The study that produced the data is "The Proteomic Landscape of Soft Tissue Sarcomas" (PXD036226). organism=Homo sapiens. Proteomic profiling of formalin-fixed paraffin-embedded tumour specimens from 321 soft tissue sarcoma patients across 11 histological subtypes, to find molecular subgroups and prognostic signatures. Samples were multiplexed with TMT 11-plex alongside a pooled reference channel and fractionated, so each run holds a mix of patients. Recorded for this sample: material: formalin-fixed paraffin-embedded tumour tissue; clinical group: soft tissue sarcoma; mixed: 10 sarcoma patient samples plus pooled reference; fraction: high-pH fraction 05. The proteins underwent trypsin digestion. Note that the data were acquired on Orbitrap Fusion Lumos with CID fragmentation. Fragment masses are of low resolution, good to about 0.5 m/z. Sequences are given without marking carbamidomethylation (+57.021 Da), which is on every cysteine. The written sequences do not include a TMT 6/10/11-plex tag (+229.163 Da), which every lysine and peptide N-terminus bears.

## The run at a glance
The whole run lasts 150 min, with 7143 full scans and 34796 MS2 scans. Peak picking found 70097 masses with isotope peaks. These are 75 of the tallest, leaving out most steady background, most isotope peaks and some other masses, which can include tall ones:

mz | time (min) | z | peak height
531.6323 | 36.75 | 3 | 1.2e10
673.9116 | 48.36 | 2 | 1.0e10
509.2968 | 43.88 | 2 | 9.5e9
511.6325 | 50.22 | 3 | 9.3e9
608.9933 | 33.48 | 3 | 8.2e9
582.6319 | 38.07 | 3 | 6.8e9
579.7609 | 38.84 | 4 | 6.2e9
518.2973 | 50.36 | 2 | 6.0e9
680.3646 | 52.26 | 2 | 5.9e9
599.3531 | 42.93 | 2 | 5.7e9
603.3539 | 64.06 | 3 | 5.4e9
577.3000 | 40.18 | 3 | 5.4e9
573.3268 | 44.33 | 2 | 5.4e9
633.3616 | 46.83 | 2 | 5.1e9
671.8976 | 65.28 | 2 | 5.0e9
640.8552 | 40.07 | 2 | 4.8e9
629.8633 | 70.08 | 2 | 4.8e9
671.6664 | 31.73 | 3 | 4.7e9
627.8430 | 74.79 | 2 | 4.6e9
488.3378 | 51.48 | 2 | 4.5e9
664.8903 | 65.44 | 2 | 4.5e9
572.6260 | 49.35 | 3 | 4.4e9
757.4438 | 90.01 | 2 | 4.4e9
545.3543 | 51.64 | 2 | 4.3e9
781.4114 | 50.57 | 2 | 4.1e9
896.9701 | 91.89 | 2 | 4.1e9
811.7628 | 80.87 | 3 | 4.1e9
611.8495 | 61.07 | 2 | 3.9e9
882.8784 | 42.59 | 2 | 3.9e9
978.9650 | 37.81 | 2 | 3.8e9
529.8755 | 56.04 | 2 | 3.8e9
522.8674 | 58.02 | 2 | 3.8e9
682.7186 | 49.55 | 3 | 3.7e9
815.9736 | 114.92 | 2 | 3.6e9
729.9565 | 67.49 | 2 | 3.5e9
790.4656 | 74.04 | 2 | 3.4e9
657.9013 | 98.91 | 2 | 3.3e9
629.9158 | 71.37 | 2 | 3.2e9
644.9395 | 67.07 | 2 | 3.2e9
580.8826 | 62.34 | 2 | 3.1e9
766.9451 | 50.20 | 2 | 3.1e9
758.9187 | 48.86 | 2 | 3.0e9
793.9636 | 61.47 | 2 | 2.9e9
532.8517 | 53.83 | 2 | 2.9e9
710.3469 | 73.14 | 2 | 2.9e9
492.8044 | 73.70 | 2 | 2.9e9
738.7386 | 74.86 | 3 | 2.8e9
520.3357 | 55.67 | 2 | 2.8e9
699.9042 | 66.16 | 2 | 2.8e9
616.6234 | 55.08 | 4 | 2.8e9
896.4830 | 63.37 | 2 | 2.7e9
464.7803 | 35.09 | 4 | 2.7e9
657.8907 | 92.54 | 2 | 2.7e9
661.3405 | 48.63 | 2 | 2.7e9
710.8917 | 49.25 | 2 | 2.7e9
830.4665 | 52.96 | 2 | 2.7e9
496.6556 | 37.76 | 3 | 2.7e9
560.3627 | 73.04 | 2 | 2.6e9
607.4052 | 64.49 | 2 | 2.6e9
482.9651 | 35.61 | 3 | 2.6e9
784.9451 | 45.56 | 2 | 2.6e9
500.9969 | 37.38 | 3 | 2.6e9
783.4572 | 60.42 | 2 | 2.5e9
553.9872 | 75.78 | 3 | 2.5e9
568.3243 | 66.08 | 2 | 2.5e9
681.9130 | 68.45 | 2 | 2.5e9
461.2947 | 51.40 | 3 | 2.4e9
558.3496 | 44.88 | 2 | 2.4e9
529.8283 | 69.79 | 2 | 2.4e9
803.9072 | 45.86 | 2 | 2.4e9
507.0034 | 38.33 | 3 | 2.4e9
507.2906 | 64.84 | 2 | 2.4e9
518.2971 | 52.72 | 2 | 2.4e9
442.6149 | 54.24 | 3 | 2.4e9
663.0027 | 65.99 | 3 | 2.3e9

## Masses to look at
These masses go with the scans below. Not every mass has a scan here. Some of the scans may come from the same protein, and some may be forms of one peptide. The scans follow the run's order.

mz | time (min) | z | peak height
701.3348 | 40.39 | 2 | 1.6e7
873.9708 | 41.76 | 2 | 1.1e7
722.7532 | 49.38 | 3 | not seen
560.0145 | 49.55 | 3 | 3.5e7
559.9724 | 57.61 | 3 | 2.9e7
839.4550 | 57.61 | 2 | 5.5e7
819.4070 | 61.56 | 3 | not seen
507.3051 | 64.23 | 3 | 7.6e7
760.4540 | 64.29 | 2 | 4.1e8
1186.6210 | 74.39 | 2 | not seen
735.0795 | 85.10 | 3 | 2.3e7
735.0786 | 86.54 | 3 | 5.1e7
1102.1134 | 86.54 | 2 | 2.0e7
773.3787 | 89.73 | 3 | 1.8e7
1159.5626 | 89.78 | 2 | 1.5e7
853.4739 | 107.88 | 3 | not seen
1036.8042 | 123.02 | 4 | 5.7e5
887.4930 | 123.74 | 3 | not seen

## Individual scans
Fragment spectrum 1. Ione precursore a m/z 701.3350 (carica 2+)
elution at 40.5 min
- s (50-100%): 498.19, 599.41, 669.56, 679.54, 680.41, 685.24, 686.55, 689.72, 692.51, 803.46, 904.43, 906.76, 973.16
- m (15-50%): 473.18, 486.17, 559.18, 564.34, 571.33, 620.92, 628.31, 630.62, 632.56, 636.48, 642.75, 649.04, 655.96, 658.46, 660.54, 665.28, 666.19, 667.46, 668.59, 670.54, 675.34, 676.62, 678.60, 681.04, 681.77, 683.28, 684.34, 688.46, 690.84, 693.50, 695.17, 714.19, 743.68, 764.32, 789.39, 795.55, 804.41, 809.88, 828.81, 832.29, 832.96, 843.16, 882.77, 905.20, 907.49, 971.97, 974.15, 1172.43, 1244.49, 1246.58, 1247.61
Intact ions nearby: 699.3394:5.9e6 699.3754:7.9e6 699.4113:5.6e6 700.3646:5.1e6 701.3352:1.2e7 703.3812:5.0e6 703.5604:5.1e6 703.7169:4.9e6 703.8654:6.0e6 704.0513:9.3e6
Peaks accounted for: y3 = 498.19; b3 = 559.18; b4 = 688.46; precursor-H2O^2 = 692.51; y5 = 714.19; b5 = 789.39; y6 = 843.16; b6 = 904.43
What it could be:
#1 SLEETDCYR: uncertain, 55%

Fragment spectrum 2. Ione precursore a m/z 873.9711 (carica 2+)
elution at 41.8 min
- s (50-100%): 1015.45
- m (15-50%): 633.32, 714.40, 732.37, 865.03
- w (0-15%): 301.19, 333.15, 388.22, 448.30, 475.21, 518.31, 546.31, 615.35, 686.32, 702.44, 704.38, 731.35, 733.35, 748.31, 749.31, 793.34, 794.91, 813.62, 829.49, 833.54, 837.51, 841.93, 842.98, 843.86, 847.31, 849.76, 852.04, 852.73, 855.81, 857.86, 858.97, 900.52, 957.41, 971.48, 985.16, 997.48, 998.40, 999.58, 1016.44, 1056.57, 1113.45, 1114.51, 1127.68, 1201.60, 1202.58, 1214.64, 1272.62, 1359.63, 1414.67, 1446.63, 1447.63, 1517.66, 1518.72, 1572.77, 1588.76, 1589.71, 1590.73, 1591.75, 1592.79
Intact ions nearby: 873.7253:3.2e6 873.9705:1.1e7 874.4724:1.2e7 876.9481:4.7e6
Peaks accounted for: b1 = 301.19; y3 = 333.15; b2 = 388.22; b3 = 475.21; a4 = 518.31; b4 = 546.31; b5-H2O = 615.35; b5 = 633.32; a6 = 704.38; b6-H2O = 714.40; y8-NH3 = 731.35; b6 = 732.37; b6 isotope = 733.35; y8 = 748.31; y8 isotope = 749.31; b7 = 829.49; y9 = 847.31; precursor-H2O^2 = 865.03; b8 = 900.52; y11-H2O = 997.48; y11-NH3 = 998.40; b9 = 999.58; y11 = 1015.45; y11 isotope = 1016.44; b10 = 1056.57; y12 = 1114.51; b11 = 1127.68; y13 = 1201.60; y13 isotope = 1202.58; b12 = 1214.64; y14 = 1272.62; y15 = 1359.63; b14 = 1414.67; y16 = 1446.63; y16 isotope = 1447.63; b16 = 1572.77
What it could be:
#1 ASSASVPAVGASAEGTR: secure, 99%

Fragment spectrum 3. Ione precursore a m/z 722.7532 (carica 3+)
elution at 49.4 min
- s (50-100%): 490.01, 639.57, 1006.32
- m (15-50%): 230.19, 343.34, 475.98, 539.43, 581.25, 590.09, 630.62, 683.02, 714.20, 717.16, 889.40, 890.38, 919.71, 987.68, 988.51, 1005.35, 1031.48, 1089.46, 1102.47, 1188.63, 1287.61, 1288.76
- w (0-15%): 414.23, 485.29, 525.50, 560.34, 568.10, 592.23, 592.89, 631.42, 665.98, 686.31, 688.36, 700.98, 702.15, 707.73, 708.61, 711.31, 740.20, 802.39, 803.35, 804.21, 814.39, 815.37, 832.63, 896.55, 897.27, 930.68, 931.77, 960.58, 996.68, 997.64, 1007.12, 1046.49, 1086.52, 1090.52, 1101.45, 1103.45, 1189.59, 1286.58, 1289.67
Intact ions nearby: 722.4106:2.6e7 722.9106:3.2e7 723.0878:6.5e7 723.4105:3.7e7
Peaks accounted for: y4-H2O = 485.29; b4^2 = 490.01; b5^2 = 539.43; y5 = 560.34; b6^2 = 590.09; b7-H2O^2 = 630.62; b7^2 = 639.57; b8^2 = 683.02; b2 = 686.31; y6 = 688.36; precursor-H2O^3 = 717.16; b9^2 = 740.20; y7 = 802.39; b10^2 = 804.21; b11^2 = 832.63; y8 = 889.40; y8 isotope = 890.38; b12^2 = 896.55; y14^2 = 919.71; b4-H2O = 960.58; b14-H2O^2 = 987.68; y9 = 988.51; b14^2 = 996.68; y10 = 1089.46; y11 = 1188.63; y11 isotope = 1189.59
What it could be:
#1 VKYEVTVSNQGQSLR: secure, 99%

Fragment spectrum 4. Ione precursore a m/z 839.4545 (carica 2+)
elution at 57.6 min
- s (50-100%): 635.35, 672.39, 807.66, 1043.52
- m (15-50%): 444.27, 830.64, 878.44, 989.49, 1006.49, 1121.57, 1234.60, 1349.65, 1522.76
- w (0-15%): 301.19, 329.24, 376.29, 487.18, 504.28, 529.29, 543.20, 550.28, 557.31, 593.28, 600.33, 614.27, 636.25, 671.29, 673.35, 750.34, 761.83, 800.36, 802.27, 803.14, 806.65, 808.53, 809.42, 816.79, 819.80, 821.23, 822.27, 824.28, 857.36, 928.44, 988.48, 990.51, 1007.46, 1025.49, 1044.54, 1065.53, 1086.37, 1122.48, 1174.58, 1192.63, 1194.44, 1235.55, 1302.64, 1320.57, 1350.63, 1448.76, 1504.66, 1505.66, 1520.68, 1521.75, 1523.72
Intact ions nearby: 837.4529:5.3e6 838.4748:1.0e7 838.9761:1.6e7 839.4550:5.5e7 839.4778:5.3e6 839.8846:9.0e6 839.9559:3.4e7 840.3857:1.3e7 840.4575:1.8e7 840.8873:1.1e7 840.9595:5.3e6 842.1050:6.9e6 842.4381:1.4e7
Peaks accounted for: a1 = 301.19; b1 = 329.24; y1 = 376.29; b2 = 444.27; y2 = 504.28; a3 = 529.29; b3 = 557.31; y3 = 635.35; y3 isotope = 636.25; b4 = 672.39; b4 isotope = 673.35; y4 = 750.34; b5 = 800.36; y5 = 821.23; y5 isotope = 822.27; precursor-H2O^2 = 830.64; b6 = 857.36; y6 = 878.44; b7 = 928.44; y7-H2O = 988.48; y7-NH3 = 989.49; y7-NH3 isotope = 990.51; y7 = 1006.49; y7 isotope = 1007.46; b8-H2O = 1025.49; b8 = 1043.52; b8 isotope = 1044.54; y8 = 1121.57; y8 isotope = 1122.48; b9 = 1174.58; y9 = 1234.60; y9 isotope = 1235.55; b10 = 1302.64; y10 = 1349.65; y10 isotope = 1350.63
What it could be:
#1 VDIDQGADMQK: secure, 99%

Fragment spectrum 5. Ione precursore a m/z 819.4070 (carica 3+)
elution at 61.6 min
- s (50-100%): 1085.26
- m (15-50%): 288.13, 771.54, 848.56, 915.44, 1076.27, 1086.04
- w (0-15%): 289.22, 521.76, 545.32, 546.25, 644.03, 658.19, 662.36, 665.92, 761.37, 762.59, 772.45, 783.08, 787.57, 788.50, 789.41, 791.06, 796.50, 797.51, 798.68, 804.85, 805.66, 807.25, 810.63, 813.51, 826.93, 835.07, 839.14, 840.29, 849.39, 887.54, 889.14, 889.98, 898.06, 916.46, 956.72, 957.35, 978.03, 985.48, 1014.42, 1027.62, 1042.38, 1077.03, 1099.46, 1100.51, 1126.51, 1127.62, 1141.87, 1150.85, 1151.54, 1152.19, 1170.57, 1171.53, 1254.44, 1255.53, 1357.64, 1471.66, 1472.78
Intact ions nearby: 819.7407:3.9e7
Peaks accounted for: y2 = 288.13; b3 = 545.32; b3 isotope = 546.25; y5 = 662.36; y12^2 = 665.92; y6 = 761.37; y14^2 = 771.54; b5 = 787.57; b5 isotope = 788.50; b13^2 = 804.85; y7 or b14^2 = 848.56; b15^2 = 898.06; b6 = 915.44; b6 isotope = 916.46; y17^2 = 956.72; b16^2 = 978.03; y8 = 985.48; b17^2 = 1027.62; y9 = 1042.38; b18-H2O^2 = 1076.27; b18^2 = 1085.26; y10 = 1099.46; y10 isotope = 1100.51; b8 = 1126.51; b8 isotope = 1127.62; y11 = 1170.57; y11 isotope = 1171.53; b10 = 1357.64; b12 = 1471.66
What it could be:
#1 SIDLEQPNCAGGHSVCVDLR: secure, 99%

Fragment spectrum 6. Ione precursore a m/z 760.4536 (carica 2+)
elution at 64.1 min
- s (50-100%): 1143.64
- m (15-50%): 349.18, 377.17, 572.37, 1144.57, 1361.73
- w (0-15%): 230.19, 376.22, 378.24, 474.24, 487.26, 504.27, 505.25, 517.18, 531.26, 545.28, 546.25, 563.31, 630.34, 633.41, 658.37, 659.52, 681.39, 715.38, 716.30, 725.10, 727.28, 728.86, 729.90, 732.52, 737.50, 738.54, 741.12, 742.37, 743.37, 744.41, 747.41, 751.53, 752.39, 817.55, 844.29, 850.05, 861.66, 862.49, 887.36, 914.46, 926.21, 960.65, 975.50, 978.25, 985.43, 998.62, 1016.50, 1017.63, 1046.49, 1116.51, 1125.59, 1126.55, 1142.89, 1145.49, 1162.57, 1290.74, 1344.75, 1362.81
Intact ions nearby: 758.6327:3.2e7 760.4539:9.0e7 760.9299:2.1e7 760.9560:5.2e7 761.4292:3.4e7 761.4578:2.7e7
Peaks accounted for: a1 = 349.18; y1 = 376.22; b1 = 377.17; b1 isotope = 378.24; y2-NH3 = 487.26; y2 = 504.27; y2 isotope = 505.25; b3 = 545.28; b3 isotope = 546.25; y8^2 = 572.37; a4 = 630.34; y3 = 633.41; b4 = 658.37; b4 isotope = 659.52; b5-NH3 = 742.37; y4-NH3 = 744.41; precursor-H2O^2 = 751.53; y5 = 862.49; b6 = 887.36; y6 = 975.50; b7 = 1016.50; b7 isotope = 1017.63; y7 = 1046.49; y8 = 1143.64
What it could be:
#1 FPALTQEQK: secure, 99%

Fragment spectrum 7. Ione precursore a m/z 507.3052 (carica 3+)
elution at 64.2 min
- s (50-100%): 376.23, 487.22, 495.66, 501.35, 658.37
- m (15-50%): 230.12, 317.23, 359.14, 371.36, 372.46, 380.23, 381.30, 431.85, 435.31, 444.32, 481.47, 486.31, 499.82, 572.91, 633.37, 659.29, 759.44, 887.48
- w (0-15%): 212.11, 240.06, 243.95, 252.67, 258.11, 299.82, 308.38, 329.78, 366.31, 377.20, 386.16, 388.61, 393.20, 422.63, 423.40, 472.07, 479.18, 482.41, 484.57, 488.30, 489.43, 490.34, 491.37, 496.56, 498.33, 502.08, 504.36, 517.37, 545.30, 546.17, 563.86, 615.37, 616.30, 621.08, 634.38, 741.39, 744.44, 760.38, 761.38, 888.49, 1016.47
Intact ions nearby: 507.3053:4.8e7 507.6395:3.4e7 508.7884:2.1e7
Same neutral mass as scan 6, at another charge and at about the same time. Shared peaks include scan 6's b3, b4, b6, b7, y1, y2 and y3.
Peaks accounted for: y2^2 = 252.67; y3^2 = 317.23; b4^2 = 329.78; y1-NH3 = 359.14; b5-H2O^2 = 371.36; y1 = 376.23; b5^2 = 380.23; y5^2 = 431.85; b6-H2O^2 = 435.31; b6^2 = 444.32; y2-H2O = 486.31; b7-H2O^2 = 499.82; precursor-H2O^3 = 501.35; y2 = 504.36; a3 = 517.37; b3 = 545.30; b3 isotope = 546.17; b8^2 = 572.91; y3-H2O = 615.37; y3-NH3 = 616.30; y3 = 633.37; y3 isotope = 634.38; b4 = 658.37; b4 isotope = 659.29; b5-H2O = 741.39; b5 = 759.44; b5 isotope = 760.38; b6 = 887.48; b6 isotope = 888.49; b7 = 1016.47
What it could be:
#1 FPALTQEQK: secure, 99%

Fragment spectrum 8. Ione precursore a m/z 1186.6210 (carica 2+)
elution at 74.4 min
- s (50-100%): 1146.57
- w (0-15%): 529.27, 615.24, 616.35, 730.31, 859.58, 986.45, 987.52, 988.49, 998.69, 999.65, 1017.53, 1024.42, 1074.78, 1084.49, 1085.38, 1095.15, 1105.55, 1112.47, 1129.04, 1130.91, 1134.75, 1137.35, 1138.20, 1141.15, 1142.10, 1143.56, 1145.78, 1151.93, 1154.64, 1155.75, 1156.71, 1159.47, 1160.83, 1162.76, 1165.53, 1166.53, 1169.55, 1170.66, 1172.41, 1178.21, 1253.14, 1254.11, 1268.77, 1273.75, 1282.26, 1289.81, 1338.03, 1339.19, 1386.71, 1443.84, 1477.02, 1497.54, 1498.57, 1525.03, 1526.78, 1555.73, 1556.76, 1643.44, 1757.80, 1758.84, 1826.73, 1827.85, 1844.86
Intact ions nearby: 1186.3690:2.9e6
Peaks accounted for: b3 = 529.27; y6 = 615.24; y6 isotope = 616.35; y7 = 730.31; y9 = 987.52; y15 = 1555.73; b14 = 1757.80; y17-NH3 = 1826.73
What it could be:
#1 IADQCPSSLAIQEN[Deamidated]ANALAR: outside chance, 15%
#2 IADQ[Deamidated]CPSSLAIQENANALAR: outside chance, 15%
#3 IADQCPSSLAIQENAN[Deamidated]ALAR: outside chance, 5%
The doubt is over which residue is modified.

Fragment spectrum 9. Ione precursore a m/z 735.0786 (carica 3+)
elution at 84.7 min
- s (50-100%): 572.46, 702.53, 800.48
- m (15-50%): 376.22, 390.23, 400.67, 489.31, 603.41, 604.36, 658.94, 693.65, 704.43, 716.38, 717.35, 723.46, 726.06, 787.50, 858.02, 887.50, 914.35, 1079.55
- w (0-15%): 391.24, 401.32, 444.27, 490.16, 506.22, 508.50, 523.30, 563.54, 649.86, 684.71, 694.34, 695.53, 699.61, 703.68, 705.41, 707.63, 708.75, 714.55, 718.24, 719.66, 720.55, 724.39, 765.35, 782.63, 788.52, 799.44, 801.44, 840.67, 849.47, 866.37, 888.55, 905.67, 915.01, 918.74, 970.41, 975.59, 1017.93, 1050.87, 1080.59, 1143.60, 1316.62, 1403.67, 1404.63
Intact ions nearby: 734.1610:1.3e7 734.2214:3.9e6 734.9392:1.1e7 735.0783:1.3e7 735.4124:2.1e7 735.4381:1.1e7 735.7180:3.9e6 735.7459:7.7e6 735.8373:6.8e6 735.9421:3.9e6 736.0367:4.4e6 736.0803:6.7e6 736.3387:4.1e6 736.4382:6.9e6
Peaks accounted for: y1 = 376.22; y5^2 = 400.67; y6^2 = 444.27; y2 = 489.31; y2 isotope = 490.16; b2 = 506.22; y7^2 = 508.50; b3 = 603.41; y3 = 604.36; b10-H2O^2 = 649.86; b10^2 = 658.94; b11^2 = 702.53; y11^2 = 708.75; b4 = 716.38; b5 = 787.50; y5 = 800.48; y5 isotope = 801.44; y14^2 = 849.47; b14^2 = 858.02; y6 = 887.50; y6 isotope = 888.55; b15-H2O^2 = 905.67; b15^2 = 914.35; b10 = 1316.62; b11 = 1403.67; b11 isotope = 1404.63
What it could be:
#1 LYPIAN[Deamidated]GN[Deamidated]NQSPVDIK: outside chance, 35%
#2 LYPIAN[Deamidated]GNN[Deamidated]QSPVDIK: outside chance, 35%
#3 LYPIANGN[Deamidated]N[Deamidated]QSPVDIK: outside chance, 10%
#4 LYPIAN[Deamidated]GNNQ[Deamidated]SPVDIK: outside chance, 10%
The doubt is over which residue is modified.

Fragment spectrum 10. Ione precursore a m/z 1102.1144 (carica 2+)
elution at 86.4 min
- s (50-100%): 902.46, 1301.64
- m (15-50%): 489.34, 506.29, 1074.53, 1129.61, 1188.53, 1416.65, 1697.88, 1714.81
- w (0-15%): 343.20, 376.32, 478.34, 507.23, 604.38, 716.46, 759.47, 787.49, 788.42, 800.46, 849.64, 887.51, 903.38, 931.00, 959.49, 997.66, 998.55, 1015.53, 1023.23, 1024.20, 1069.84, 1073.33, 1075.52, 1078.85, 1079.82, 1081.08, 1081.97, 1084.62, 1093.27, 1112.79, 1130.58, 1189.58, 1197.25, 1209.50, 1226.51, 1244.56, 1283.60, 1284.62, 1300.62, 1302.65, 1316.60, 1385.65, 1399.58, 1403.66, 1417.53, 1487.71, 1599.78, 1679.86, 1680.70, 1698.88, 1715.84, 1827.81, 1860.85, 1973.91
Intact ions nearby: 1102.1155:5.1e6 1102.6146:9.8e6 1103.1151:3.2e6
Peaks accounted for: b1 = 343.20; y1 = 376.32; a2 = 478.34; y2 = 489.34; b2 = 506.29; b2 isotope = 507.23; y3 = 604.38; b4 = 716.46; a5 = 759.47; b5 = 787.49; b5 isotope = 788.42; y5 = 800.46; y14^2 = 849.64; y6 = 887.51; b6 = 902.46; b6 isotope = 903.38; y15^2 = 931.00; b7 = 959.49; y7-H2O = 997.66; y7-NH3 = 998.55; y7 = 1015.53; b8 = 1074.53; b8 isotope = 1075.52; precursor-H2O^2 = 1093.27; y8 = 1129.61; y8 isotope = 1130.58; b9 = 1188.53; b9 isotope = 1189.58; y9 = 1244.56; y10-H2O = 1283.60; y10-NH3 = 1284.62; y10 = 1301.64; y10 isotope = 1302.65; b10 = 1316.60; b11-H2O = 1385.65; y11-NH3 = 1399.58; b11 = 1403.66; y11 = 1416.65; y11 isotope = 1417.53; y12 = 1487.71; b13 = 1599.78; y14-H2O = 1679.86; y14 = 1697.88; y14 isotope = 1698.88; b14 = 1714.81; b14 isotope = 1715.84; b15 = 1827.81; y15 = 1860.85
What it could be:
#1 LYPIAN[Deamidated]GN[Deamidated]NQSPVDIK: favoured, 70%
#2 LYPIAN[Deamidated]GNN[Deamidated]QSPVDIK: outside chance, 30%
The doubt is over which residue is modified.

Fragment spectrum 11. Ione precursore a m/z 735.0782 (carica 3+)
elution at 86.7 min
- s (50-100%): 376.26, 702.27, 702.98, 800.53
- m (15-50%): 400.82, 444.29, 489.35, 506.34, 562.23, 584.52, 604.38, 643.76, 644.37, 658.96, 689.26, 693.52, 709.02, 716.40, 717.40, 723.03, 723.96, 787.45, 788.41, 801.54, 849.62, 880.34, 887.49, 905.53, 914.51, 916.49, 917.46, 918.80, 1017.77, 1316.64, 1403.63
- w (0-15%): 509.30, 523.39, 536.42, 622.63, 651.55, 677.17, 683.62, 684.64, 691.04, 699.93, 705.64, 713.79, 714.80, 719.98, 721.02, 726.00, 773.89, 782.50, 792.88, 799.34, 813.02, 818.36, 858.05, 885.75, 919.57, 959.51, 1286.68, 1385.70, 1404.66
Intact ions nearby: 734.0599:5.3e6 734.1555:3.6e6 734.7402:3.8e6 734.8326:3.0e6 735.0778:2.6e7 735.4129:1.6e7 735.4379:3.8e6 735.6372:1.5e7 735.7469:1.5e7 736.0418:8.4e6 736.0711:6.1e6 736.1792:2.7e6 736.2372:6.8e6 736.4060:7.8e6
Peaks accounted for: y1 = 376.26; y5^2 = 400.82; y6^2 = 444.29; y2 = 489.35; b2 = 506.34; y3 = 604.38; y10^2 = 651.55; b10^2 = 658.96; b11-H2O^2 = 693.52; y11-H2O^2 = 699.93; b11^2 = 702.27; y11^2 = 709.02; b4 = 716.40; y5-H2O = 782.50; b5 = 787.45; y5 or b13^2 = 800.53; y14^2 = 849.62; b14^2 = 858.05; y6 = 887.49; b15-H2O^2 = 905.53; b15^2 = 914.51; b7 = 959.51; b10 = 1316.64; b11 = 1403.63; b11 isotope = 1404.66
What it could be:
#1 LYPIAN[Deamidated]GNN[Deamidated]QSPVDIK: outside chance, 35%
#2 LYPIAN[Deamidated]GN[Deamidated]NQSPVDIK: outside chance, 35%
#3 LYPIAN[Deamidated]GNNQ[Deamidated]SPVDIK: outside chance, 20%
The doubt is over which residue is modified.

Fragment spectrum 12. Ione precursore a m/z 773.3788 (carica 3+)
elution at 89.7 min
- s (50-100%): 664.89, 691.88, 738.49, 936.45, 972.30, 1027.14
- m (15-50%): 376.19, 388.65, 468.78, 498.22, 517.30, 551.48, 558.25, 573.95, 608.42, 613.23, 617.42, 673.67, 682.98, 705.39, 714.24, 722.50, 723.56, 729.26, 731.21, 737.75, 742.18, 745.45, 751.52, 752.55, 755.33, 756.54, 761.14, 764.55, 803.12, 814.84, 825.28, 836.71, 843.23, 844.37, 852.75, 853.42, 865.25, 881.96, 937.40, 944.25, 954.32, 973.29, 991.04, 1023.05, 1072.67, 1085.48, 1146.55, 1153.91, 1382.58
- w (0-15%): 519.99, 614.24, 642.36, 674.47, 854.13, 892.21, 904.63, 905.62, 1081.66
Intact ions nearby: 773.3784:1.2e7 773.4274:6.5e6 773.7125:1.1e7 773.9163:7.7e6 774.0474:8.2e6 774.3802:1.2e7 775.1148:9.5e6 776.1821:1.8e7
Peaks accounted for: y3 = 498.22; b4 = 558.25; b9^2 = 573.95; b10-H2O^2 = 608.42; y4 = 613.23; y4 isotope = 614.24; b10^2 = 617.42; b11-H2O^2 = 664.89; y11^2 = 691.88; b5 = 705.39; y5 = 714.24; b12^2 = 738.49; b13^2 = 803.12; y6-H2O = 825.28; y6 = 843.23; y6 isotope = 844.37; b14^2 = 853.42; b7 = 936.45; y7-H2O = 954.32; y7 = 972.30; y7 isotope = 973.29; b16^2 = 991.04; b17^2 = 1072.67; y8 = 1085.48; b9 = 1146.55; y11 = 1382.58
What it could be:
#1 TGGLFACPLSLEETDCYR: secure, 99%

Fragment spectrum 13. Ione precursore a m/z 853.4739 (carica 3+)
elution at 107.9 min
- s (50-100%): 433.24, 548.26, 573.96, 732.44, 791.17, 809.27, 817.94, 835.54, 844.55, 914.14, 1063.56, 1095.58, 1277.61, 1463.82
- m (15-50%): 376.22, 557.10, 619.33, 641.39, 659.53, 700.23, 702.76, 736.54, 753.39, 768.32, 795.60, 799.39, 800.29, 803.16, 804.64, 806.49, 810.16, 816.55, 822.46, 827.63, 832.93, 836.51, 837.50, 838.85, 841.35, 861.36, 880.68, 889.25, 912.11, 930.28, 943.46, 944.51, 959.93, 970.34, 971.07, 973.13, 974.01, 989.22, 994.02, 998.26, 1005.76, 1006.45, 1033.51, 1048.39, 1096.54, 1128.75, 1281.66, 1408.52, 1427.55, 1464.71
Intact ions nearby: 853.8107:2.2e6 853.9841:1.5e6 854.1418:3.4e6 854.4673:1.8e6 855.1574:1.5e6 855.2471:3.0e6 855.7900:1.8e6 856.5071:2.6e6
Peaks accounted for: y1 = 376.22; y2 = 433.24; y3 = 548.26; b9^2 = 573.96; y4 = 619.33; y9^2 or b5-H2O = 641.39; y5 = 732.44; b6 = 806.49; y6 = 861.36; b14^2 = 914.14; b15^2 = 970.34; b16^2 = 1006.45; b8 = 1033.51; b17^2 = 1063.56; y8 = 1095.58; y8 isotope = 1096.54; b10 = 1277.61; y9 = 1281.66; b11 = 1463.82; b11 isotope = 1464.71
What it could be:
#1 TLGSAFLNIMWPHEIAN[Deamidated]GK: secure, 98%

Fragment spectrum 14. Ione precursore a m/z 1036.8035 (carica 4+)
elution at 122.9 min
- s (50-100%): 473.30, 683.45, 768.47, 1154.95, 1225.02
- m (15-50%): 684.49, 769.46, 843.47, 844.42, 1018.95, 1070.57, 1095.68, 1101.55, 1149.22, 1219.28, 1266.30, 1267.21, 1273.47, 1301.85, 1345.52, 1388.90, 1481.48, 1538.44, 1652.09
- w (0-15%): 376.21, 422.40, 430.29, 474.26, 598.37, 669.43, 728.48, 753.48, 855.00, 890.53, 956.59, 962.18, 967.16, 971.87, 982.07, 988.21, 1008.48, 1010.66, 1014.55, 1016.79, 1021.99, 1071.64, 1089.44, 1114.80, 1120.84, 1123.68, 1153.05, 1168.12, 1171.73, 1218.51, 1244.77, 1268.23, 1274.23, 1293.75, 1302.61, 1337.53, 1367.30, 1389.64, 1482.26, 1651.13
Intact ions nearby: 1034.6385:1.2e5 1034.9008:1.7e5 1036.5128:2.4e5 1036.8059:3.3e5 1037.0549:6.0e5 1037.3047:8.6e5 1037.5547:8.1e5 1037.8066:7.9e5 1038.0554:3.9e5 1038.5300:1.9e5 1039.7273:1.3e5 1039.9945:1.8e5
Peaks accounted for: y1 = 376.21; y5^2 = 422.40; b2 = 430.29; y2 = 473.30; y2 isotope = 474.26; b4 = 598.37; b5 = 669.43; y4 = 683.45; y4 isotope = 684.49; b6 = 768.47; b6 isotope = 769.46; y5 = 843.47; y5 isotope = 844.42; y13^2 = 855.00; y6 = 956.59; b18^2 = 1010.66; y7 = 1070.57; y7 isotope = 1071.64; b20-H2O^2 = 1123.68; b21^2 = 1168.12; b22^2 = 1218.51; b23-H2O^2 = 1266.30; y22^2 = 1293.75; y23^2 = 1337.53; b25^2 = 1388.90; b27^2 = 1481.48
What it could be:
#1 TVPAAVP[Oxidation]GICFLSGGMSEEDATLNLNAINLCPLPK: uncertain, 55%
#2 TVPAAVPGICFLSGGM[Oxidation]SEEDATLNLNAINLCPLPK: outside chance, 30%
The doubt is over which residue is modified.

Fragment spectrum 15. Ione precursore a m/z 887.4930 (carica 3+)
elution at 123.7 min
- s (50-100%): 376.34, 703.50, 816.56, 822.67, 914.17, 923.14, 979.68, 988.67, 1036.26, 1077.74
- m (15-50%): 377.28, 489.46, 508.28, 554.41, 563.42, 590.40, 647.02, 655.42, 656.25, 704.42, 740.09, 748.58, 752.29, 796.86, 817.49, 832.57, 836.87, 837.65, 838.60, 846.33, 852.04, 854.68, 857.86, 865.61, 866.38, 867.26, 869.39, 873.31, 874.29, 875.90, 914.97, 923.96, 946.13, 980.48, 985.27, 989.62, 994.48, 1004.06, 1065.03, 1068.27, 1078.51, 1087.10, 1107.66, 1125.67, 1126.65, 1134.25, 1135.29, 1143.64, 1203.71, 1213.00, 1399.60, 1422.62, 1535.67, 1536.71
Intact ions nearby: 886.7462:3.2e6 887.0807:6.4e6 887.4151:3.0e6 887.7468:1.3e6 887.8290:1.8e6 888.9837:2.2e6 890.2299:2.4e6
Peaks accounted for: y1 = 376.34; y2 = 489.46; b2 = 508.28; b7^2 or y8-H2O^2 = 554.41; y8^2 = 563.42; y3 = 590.40; y10^2 = 655.42; y4 = 703.50; y4 isotope = 704.42; b4 = 752.29; y5 = 816.56; y5 isotope = 817.49; b12^2 = 836.87; b14^2 = 923.14; y15-H2O^2 = 946.13; b15^2 = 979.68; y7 = 988.67; y7 isotope = 989.62; b6 = 994.48; y16-NH3^2 or y16-H2O^2 = 1004.06; b16^2 = 1036.26; y17-H2O^2 = 1068.27; b7 or y8-H2O = 1107.66; y8 = 1125.67; y8 isotope = 1126.65; b10 = 1422.62; b11 = 1535.67; b11 isotope = 1536.71
What it could be:
#1 YN[Deamidated]EDLELEDAIHTAILTLK: probable, 95%

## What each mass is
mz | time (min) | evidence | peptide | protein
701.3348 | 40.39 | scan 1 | SLEETDCYR (uncertain) | ITGA7, if the peptide is right
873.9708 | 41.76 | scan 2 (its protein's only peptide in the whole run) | ASSASVPAVGASAEGTR | PANK2 (rests on one peptide)
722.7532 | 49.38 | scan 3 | VKYEVTVSNQGQSLR | ITGA7
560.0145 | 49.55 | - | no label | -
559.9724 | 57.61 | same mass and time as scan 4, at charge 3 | VDIDQGADMQK | ITGA7
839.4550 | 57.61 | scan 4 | VDIDQGADMQK | ITGA7
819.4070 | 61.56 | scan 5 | SIDLEQPNCAGGHSVCVDLR | ITGA7
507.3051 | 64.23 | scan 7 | FPALTQEQK | ALDOB
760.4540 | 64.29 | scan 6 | FPALTQEQK | ALDOB
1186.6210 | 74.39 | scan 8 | IADQCPSSLAIQEN[Deamidated]ANALAR (only a guess) | ALDOB, if the peptide is right
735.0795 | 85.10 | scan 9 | LYPIAN[Deamidated]GN[Deamidated]NQSPVDIK (site uncertain) | CA1
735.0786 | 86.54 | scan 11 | LYPIAN[Deamidated]GNN[Deamidated]QSPVDIK (site uncertain) | CA1
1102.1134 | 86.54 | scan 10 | LYPIAN[Deamidated]GN[Deamidated]NQSPVDIK (site uncertain) | CA1
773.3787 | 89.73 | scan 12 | TGGLFACPLSLEETDCYR | ITGA7
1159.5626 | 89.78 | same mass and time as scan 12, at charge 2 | TGGLFACPLSLEETDCYR | ITGA7
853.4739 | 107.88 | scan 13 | TLGSAFLNIMWPHEIAN[Deamidated]GK | ITGA7
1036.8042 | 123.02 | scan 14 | TVPAAVP[Oxidation]GICFLSGGMSEEDATLNLNAINLCPLPK (site uncertain) | ALDOB
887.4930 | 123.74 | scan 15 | YN[Deamidated]EDLELEDAIHTAILTLK | PSMA2

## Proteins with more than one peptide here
- Scans 3, 4, 5, 12 and 13: 5 peptides of Integrin alpha-7 (ITGA7, Q13683). These scans cover residues 88-116, 531-550 and 884-917 of its 1181 residues. Scan 1 may belong here too.
- Scans 6, 7 and 14: 2 peptides of Fructose-bisphosphate aldolase B (ALDOB, P05062). These scans cover residues 5-13 and 260-294 of its 364 residues. Scan 8 may belong here too.